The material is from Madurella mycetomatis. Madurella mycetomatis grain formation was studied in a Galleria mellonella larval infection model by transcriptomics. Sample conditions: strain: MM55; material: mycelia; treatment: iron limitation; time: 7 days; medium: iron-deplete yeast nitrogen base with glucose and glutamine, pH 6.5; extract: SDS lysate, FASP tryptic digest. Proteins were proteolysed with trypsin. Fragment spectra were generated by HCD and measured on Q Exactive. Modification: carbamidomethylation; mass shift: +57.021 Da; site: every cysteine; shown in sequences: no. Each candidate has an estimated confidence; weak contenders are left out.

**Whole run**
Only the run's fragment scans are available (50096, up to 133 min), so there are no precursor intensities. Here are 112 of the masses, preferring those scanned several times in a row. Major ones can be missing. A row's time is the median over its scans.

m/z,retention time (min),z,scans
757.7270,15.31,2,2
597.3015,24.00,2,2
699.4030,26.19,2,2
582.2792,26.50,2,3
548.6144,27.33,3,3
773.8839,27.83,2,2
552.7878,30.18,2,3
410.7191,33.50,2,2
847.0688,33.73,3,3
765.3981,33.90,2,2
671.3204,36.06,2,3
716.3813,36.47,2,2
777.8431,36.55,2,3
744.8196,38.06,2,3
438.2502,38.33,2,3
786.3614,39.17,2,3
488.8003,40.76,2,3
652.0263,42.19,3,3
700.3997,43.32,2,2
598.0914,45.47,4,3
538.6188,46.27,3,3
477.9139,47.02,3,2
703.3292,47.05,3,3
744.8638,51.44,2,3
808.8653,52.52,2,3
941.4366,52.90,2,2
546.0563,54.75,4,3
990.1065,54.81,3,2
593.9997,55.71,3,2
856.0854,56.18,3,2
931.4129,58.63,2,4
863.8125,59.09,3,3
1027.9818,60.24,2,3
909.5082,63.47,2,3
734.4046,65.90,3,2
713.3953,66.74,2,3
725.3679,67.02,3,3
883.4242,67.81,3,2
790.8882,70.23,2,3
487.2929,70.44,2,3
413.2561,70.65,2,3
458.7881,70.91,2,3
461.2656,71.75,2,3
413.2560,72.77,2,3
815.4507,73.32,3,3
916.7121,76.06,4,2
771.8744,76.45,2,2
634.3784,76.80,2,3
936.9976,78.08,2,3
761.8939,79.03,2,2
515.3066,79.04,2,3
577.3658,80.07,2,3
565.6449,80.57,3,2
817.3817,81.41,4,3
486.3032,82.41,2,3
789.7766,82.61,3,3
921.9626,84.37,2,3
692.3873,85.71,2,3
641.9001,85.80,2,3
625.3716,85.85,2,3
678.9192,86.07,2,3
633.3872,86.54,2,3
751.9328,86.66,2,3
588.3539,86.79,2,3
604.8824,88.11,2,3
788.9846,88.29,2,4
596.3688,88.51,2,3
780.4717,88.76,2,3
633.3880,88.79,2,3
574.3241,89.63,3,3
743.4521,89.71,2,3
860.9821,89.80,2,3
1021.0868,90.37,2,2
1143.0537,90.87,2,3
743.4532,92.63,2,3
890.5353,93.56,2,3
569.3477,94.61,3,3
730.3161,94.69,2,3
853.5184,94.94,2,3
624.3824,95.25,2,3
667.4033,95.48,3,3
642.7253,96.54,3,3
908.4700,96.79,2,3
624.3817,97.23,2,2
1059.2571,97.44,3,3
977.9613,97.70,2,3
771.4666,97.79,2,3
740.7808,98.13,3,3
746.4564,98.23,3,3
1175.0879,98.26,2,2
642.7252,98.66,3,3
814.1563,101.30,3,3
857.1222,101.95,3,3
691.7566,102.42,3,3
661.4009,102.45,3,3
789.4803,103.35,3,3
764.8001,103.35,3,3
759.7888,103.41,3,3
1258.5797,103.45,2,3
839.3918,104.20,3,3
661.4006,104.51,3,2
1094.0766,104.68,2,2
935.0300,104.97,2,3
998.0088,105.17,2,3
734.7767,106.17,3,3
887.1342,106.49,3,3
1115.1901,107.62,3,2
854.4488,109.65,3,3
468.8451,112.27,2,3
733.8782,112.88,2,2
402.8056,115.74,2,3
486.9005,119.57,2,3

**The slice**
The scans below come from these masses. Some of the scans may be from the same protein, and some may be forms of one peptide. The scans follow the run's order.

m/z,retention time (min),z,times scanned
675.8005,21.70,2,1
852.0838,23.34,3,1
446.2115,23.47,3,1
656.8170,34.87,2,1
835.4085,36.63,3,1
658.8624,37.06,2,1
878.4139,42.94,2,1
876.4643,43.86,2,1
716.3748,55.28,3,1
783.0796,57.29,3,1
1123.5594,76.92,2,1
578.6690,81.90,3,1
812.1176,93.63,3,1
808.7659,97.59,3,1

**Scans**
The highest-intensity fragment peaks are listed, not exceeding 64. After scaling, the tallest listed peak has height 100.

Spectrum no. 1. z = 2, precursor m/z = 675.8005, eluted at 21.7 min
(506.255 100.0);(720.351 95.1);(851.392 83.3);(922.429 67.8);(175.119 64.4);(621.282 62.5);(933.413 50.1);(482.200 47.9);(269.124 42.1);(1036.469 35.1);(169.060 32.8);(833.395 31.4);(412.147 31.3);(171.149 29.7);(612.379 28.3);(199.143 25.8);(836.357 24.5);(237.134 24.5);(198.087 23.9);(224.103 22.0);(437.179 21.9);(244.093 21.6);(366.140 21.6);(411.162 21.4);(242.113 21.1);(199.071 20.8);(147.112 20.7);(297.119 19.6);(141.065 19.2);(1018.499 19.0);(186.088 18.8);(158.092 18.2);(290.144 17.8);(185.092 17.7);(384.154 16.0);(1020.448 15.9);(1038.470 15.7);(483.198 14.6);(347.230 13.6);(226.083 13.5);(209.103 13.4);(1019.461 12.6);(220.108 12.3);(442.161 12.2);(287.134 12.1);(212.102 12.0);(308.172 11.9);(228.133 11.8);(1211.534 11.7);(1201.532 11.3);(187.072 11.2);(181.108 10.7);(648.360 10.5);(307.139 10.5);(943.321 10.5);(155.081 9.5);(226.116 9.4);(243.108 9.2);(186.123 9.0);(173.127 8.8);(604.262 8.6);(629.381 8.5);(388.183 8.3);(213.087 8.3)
Interpretation: EGGANAMVDTTER, firm, 99%
Marked peaks:
ion	m/z
y1	175.12
y4	506.26
y5	621.28
y6	720.35
y7	851.39
y8	922.43
y9	1036.47
b2	187.07
b3	244.09
y1-NH3	158.09
y2-NH3	287.13
y3-NH3	388.18
y5-NH3	604.26
b2-H2O	169.06
b3-H2O	226.08
b4-H2O	297.12
b5-H2O	411.16
b5-NH3	412.15
b6-H2O	482.20
int(AN)	186.09
int(GAN)	243.11

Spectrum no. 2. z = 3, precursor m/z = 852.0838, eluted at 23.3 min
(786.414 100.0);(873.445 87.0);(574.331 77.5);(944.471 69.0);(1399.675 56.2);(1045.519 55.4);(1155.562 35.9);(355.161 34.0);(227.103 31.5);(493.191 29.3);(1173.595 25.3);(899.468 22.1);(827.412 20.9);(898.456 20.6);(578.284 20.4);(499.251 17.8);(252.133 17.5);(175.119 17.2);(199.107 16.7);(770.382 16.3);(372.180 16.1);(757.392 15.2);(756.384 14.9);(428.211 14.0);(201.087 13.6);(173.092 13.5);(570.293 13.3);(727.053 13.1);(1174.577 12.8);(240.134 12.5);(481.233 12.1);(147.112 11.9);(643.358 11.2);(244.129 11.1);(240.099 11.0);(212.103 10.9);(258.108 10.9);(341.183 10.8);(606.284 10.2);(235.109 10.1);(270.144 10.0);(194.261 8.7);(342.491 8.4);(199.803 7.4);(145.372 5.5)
Interpretation: KEPATASAAAEQPEQTASPDANLTR, good, 90%
Marked peaks:
ion	m/z
y1	175.12
y5	574.33
y7	786.41
y8	873.45
y9	944.47
y10	1045.52
y11	1173.60
y13	1399.68
b8	756.38
b9	827.41
b10	898.46
b12	1155.56
b12++	578.28
b2-H2O	240.13
int(AT)	173.09
int(EP-CO)	199.11
int(AE)	201.09
int(EP)	227.10
int(EQ-H2O)	240.10
int(ATA)	244.13
int(PAT-H2O)	252.13
int(EQ)	258.11
int(PAT)	270.14
int(PATA)	341.18
int(EQP)	355.16
int(PATAS)	428.21
int(PATASA)	499.25

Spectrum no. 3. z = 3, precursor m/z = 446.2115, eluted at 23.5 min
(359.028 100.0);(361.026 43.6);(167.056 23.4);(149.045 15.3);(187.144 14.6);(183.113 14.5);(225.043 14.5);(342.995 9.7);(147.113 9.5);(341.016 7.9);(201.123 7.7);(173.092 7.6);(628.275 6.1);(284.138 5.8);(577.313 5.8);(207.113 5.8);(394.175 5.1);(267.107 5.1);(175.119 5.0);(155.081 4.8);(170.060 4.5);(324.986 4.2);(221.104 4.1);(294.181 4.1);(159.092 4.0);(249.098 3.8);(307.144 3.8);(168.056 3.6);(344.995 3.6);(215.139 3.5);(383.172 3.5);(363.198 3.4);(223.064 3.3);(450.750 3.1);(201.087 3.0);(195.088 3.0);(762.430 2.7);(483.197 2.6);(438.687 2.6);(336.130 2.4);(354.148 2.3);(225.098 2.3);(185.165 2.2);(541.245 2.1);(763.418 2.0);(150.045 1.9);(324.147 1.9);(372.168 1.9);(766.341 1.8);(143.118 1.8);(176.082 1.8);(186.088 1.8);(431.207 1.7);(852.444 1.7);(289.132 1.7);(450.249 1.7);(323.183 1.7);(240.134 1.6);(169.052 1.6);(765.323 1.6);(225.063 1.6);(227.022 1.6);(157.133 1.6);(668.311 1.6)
Interpretation: EVTIEHSFSCK, good, 90%
Marked peaks:
ion	m/z
y1	147.11
y2	307.14
y3	394.18
y4	541.25
y5	628.28
y6++	383.17
y2-H2O	289.13
y7-H2O++	438.69
a2	201.12

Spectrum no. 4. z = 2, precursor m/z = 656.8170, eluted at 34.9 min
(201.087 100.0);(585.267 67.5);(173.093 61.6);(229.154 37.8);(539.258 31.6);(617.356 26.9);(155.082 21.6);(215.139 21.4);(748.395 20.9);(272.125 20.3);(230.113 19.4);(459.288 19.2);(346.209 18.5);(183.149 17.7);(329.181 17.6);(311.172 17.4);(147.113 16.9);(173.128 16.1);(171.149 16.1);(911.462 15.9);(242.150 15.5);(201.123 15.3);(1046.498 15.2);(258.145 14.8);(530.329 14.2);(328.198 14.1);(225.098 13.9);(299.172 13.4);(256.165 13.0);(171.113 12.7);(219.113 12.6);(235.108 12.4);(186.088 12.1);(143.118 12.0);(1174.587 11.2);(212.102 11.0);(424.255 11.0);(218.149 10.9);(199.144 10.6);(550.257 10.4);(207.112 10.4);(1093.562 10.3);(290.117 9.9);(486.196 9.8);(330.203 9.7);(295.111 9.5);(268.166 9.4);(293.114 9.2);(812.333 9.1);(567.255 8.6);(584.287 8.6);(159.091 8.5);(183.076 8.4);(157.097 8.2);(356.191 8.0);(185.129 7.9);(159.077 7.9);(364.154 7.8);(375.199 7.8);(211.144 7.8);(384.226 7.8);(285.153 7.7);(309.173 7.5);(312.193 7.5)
Interpretation: AEAEYMSALQAK as its M+1 isotope, firm, 99%
Marked peaks:
ion	m/z
y1	147.11
y2	218.15
y3	346.21
y4	459.29
y5	530.33
y6	617.36
y7	748.40
y8	911.46
b2	201.09
b3	272.13
y2-NH3	201.12
y3-H2O	328.20
y3-NH3	329.18
b2-H2O	183.08
a2	173.09
int(MSA)	290.12
int(ALQA)	384.23

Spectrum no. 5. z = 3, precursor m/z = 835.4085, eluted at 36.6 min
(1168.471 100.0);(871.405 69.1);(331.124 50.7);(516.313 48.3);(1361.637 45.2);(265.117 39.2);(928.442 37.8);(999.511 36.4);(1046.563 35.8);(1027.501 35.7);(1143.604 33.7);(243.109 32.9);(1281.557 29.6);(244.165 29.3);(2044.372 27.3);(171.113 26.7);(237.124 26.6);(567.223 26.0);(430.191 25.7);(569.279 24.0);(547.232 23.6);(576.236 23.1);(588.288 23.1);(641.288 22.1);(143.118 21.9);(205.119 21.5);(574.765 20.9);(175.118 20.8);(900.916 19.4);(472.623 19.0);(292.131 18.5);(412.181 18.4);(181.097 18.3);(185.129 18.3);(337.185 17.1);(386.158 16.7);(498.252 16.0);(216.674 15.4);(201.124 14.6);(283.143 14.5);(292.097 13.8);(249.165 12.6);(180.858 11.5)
Interpretation: TGCIRPAN(deam)GVYGNPTDNTVGGALAK, good, 85%
Marked peaks:
ion	m/z
y6	516.31
y11	1046.56
y12	1143.60
b5	588.29
b8	871.41
b9	928.44
b10	1027.50
b13	1361.64
y2-NH3	201.12
a10	999.51
int(TDN)	331.12

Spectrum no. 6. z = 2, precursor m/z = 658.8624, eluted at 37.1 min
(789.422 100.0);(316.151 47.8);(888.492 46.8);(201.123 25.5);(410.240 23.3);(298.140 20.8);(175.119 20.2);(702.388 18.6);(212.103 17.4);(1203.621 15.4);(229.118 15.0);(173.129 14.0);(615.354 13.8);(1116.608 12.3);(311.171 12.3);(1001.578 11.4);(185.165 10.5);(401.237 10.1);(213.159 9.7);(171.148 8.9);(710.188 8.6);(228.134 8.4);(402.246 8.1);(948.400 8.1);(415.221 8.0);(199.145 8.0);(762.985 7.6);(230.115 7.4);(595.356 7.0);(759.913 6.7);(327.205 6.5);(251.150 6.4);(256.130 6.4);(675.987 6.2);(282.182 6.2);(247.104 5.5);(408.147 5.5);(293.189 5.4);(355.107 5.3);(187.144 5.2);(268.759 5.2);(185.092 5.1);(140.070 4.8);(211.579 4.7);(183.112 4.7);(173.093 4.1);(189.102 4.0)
Interpretation: ISDLVSSVNQVR, firm, 99%
Marked peaks:
ion	m/z
y1	175.12
y3	402.25
y5	615.35
y6	702.39
y7	789.42
y8	888.49
y9	1001.58
y10	1116.61
y11	1203.62
b2	201.12
b3	316.15
b2-H2O	183.11
b3-H2O	298.14
a2	173.13
int(LV-CO)	185.17
int(LV)	213.16
int(QV)	228.13
int(DL)	229.12
int(SDLV)	415.22

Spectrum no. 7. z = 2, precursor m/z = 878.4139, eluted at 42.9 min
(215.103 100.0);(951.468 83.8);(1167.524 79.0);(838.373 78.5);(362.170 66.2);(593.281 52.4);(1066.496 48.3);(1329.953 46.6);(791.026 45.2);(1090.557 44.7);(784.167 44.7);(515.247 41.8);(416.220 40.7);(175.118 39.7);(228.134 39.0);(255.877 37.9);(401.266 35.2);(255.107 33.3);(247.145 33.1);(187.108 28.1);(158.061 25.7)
Interpretation: VDFVQTDISSAESTEK, good, 90%
Marked peaks:
ion	m/z
y5	593.28
y8	838.37
y9	951.47
y10	1066.50
y11	1167.52
b2	215.10
b3	362.17
a2	187.11
int(VQ)	228.13
int(FV)	247.15

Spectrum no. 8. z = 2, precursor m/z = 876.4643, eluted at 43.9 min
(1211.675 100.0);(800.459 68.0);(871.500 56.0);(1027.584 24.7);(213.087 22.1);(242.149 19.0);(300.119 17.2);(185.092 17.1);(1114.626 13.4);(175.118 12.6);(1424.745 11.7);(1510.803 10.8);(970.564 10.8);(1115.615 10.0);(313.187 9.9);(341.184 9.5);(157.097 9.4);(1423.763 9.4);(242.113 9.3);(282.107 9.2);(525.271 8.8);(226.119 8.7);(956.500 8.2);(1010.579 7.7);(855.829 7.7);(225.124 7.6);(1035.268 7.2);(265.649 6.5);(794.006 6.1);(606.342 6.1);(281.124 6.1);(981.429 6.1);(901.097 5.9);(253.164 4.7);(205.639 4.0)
Interpretation: LQSPDPSGVAPSNTILR, firm, 99%
Marked peaks:
ion	m/z
y1	175.12
y7	800.46
y8	871.50
y9	970.56
y10	1027.58
y11	1114.63
y12	1211.68
y12++	606.34
y14	1423.76
y15	1510.80
b2	242.15
y10-NH3	1010.58
b2-NH3	225.12
int(GV)	157.10
int(SP)	185.09
int(PD)	213.09
int(PSG)	242.11
int(SPD-H2O)	282.11
int(SPD)	300.12
int(PSGV)	341.18

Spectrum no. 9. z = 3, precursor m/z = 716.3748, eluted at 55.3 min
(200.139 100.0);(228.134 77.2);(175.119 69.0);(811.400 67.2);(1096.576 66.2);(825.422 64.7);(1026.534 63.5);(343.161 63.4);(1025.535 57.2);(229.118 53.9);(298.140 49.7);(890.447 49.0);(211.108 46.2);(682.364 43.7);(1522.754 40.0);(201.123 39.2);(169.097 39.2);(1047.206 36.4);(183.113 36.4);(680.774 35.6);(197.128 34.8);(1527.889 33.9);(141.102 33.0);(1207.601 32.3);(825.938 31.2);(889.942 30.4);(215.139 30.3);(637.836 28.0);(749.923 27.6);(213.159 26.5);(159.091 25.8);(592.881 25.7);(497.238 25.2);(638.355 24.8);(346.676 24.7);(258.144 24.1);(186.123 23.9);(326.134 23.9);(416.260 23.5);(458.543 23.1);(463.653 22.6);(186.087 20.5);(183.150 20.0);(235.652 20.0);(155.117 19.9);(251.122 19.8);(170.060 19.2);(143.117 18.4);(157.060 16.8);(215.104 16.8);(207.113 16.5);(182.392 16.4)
Interpretation: NLDLVAPAEQATLEHEIQR, good, 90%
Marked peaks:
ion	m/z
y1	175.12
y3	416.26
y5	682.36
y6	811.40
y8	1025.54
y9	1096.58
b2	228.13
b3	343.16
y10-NH3	1207.60
b2-NH3	211.11
b3-NH3	326.13
a2	200.14
int(PAE)	298.14
int(PAEQA)	497.24
y8 isotope	1026.53

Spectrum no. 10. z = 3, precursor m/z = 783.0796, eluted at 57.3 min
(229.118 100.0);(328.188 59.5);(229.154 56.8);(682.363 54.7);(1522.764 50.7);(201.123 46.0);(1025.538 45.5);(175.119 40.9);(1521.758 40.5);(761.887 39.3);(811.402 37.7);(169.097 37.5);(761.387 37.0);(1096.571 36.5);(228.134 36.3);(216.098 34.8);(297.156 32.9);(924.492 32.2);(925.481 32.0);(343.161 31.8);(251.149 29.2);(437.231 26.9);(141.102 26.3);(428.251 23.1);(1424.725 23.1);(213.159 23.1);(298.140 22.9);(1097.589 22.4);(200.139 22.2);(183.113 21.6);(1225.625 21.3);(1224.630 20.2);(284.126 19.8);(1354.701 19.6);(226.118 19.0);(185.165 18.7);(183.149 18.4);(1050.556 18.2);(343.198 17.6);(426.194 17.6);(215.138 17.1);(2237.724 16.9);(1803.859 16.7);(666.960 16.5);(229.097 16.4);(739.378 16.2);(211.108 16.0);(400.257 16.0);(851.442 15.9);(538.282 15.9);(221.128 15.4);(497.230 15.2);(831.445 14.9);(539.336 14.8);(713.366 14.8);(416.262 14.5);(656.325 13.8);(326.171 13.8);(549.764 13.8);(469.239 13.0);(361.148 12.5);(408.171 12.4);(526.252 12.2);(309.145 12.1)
Compared with scan 9, the neutral mass is about 200.11 Da heavier. Shared peaks include that scan's y1, y3, y5, y6, y8 and y9. Shifted by that mass: scan 9's b2 to 428.25 (b4 here).
Interpretation: VTNLDLVAPAEQATLEHEIQR, firm, 99%
Marked peaks:
ion	m/z
y1	175.12
y3	416.26
y5	682.36
y6	811.40
y7	924.49
y8	1025.54
y9	1096.57
y10	1224.63
y12	1424.73
y13	1521.76
y13++	761.39
b2	201.12
b4	428.25
b2-H2O	183.11
b3-H2O	297.16
b3-NH3	298.14
b5-NH3	526.25
a4	400.26
int(DLV)	328.19
int(NLD)	343.16
y13++ isotope	761.89
y10 isotope	1225.63
y13 isotope	1522.76

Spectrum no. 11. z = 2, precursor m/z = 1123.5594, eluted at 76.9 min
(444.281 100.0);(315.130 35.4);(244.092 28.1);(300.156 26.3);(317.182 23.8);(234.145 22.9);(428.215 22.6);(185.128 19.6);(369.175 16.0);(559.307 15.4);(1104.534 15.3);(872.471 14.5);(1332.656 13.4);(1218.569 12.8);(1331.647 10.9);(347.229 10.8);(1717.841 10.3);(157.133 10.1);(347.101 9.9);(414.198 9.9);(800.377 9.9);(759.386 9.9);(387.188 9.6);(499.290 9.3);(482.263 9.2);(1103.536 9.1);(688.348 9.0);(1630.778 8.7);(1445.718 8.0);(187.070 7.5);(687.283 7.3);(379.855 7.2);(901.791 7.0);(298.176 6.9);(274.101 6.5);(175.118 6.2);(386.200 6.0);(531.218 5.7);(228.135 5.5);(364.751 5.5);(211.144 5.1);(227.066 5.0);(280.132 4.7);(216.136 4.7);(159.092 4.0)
Interpretation: no confident match

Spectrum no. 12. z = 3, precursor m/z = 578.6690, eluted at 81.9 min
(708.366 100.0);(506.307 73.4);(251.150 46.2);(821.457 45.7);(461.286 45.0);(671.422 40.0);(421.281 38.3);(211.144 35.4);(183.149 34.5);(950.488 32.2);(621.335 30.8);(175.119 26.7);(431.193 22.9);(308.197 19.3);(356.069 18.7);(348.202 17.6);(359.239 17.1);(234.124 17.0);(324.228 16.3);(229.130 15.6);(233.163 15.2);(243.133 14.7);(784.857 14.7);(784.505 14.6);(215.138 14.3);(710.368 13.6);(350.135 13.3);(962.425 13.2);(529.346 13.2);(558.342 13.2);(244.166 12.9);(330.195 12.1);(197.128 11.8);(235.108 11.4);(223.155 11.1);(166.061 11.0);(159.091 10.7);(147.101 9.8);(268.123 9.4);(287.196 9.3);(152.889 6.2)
Interpretation: LHPLPILEISDFIAR, firm, 99%
Marked peaks:
ion	m/z
y1	175.12
y3	359.24
y4	506.31
y5	621.34
y6	708.37
y7	821.46
y8	950.49
b2	251.15
b3	348.20
b4	461.29
b5	558.34
b6	671.42
b7	784.51
y2-NH3	229.13
b3-H2O	330.20
a2	223.16
int(PL-CO)	183.15
int(PL)	211.14
int(LE-CO)	215.14
int(LE)	243.13
int(PLP)	308.20
int(LPI)	324.23
int(SDF)	350.14
int(PLPI)	421.28

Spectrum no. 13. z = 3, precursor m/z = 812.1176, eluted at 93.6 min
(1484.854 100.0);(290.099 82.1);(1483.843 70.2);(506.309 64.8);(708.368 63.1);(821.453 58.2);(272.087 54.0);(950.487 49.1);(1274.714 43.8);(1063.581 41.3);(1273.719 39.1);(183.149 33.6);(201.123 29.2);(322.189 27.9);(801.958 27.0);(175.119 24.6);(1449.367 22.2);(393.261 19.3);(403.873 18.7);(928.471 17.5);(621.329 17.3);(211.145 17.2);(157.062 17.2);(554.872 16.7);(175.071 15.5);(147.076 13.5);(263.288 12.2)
Against scan 12, the neutral mass is about 700.35 Da heavier. Recurring here: scan 12's y1, y4, y5, y6, y7 and y8. Moved by the same mass: scan 12's b7 to 1484.85 (b14 here).
Interpretation: SSDLQVALHPLPILEISDFIAR, firm, 99%
Marked peaks:
ion	m/z
y1	175.12
y4	506.31
y5	621.33
y6	708.37
y7	821.45
y8	950.49
y9	1063.58
y11	1273.72
y13	1483.84
b2	175.07
b3	290.10
b14	1484.85
y14-H2O++	801.96
b2-H2O	157.06
b3-H2O	272.09
a2	147.08
int(PL-CO)	183.15
int(IS)	201.12
int(PL)	211.15
int(ALH)	322.19
y11 isotope	1274.71

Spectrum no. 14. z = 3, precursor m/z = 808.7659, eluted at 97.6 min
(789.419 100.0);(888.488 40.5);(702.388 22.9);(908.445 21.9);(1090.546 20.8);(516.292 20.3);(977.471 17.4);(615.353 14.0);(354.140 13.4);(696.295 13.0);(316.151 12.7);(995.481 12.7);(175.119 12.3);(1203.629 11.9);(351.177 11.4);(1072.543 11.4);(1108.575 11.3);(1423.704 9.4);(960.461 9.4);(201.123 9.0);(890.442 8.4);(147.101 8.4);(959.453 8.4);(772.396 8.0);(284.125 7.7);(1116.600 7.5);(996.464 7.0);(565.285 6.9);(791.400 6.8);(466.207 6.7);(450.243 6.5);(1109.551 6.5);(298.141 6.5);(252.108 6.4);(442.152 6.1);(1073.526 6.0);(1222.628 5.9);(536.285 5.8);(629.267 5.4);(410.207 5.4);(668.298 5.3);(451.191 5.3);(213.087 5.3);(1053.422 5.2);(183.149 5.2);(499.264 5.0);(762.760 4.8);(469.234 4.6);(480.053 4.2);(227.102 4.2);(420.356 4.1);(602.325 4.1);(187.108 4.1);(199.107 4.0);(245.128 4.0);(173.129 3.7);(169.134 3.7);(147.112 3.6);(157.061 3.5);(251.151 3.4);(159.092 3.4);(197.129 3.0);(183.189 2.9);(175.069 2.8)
Compared with scan 6, the neutral mass is about 1107.57 Da heavier. Shared peaks include that scan's y1, y5, y6, y7, y8, y10 and y11. Shifted by that mass: scan 6's b3 to 1423.70 (b13 here).
Interpretation: ETNDVHLVSLISDLVSSVNQVR, firm, 99%
Marked peaks:
ion	m/z
y1	175.12
y4	516.29
y5	615.35
y6	702.39
y7	789.42
y8	888.49
y10	1116.60
y11	1203.63
y11++	602.33
b6	696.30
b8	908.45
b9	995.48
b13	1423.70
y4-NH3	499.26
y7-NH3	772.40
b2-H2O	213.09
b4-H2O	442.15
b8-H2O	890.44
b9-H2O	977.47
b10-H2O	1090.55
a6	668.30
int(SS-H2O)	157.06
int(SL-CO)	173.13
int(SS)	175.07
int(VS)	187.11
int(SL)	201.12
int(HL)	251.15
int(ISD-H2O)	298.14
int(ISD)	316.15
int(NDVH)	466.21

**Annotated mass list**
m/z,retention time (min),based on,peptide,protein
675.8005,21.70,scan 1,EGGANAMVDTTER,COP9 signalosome complex subunit 6 (A0A175W9P2)
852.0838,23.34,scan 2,KEPATASAAAEQPEQTASPDANLTR,COP9 signalosome complex subunit 6 (A0A175W9P2)
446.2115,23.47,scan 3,EVTIEHSFSCK,COP9 signalosome complex subunit 6 (A0A175W9P2)
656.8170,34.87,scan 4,AEAEYMSALQAK as its M+1 isotope,COP9 signalosome complex subunit 6 (A0A175W9P2)
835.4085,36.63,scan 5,TGCIRPAN(deam)GVYGNPTDNTVGGALAK,3beta-hydroxysteroid-dehydrogenase/decarboxylase isoform 2 (A0A175VR54)
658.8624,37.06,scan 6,ISDLVSSVNQVR,COP9 signalosome complex subunit 6 (A0A175W9P2)
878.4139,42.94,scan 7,VDFVQTDISSAESTEK,3beta-hydroxysteroid-dehydrogenase/decarboxylase isoform 2 (A0A175VR54)
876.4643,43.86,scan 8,LQSPDPSGVAPSNTILR,COP9 signalosome complex subunit 6 (A0A175W9P2)
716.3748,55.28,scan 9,NLDLVAPAEQATLEHEIQR,COP9 signalosome complex subunit 6 (A0A175W9P2)
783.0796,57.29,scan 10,VTNLDLVAPAEQATLEHEIQR,COP9 signalosome complex subunit 6 (A0A175W9P2)
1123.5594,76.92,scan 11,no label,-
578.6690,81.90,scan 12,LHPLPILEISDFIAR,COP9 signalosome complex subunit 6 (A0A175W9P2)
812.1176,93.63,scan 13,SSDLQVALHPLPILEISDFIAR,COP9 signalosome complex subunit 6 (A0A175W9P2)
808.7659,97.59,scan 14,ETNDVHLVSLISDLVSSVNQVR,COP9 signalosome complex subunit 6 (A0A175W9P2)

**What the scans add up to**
- Scans 1, 2, 3, 4, 6, 8, 9, 10, 12, 13 and 14: 11 peptides of COP9 signalosome complex subunit 6 (MMYC01_203588, A0A175W9P2). These scans cover residues 15-36, 58-68, 211-223, 255-291, 312-328 and 334-376 of its 443 residues.
- Scans 5 and 7: 2 peptides of 3beta-hydroxysteroid-dehydrogenase/decarboxylase isoform 2 (MMYC01_209662, A0A175VR54). These scans cover residues 132-147 and 285-309 of its 520 residues.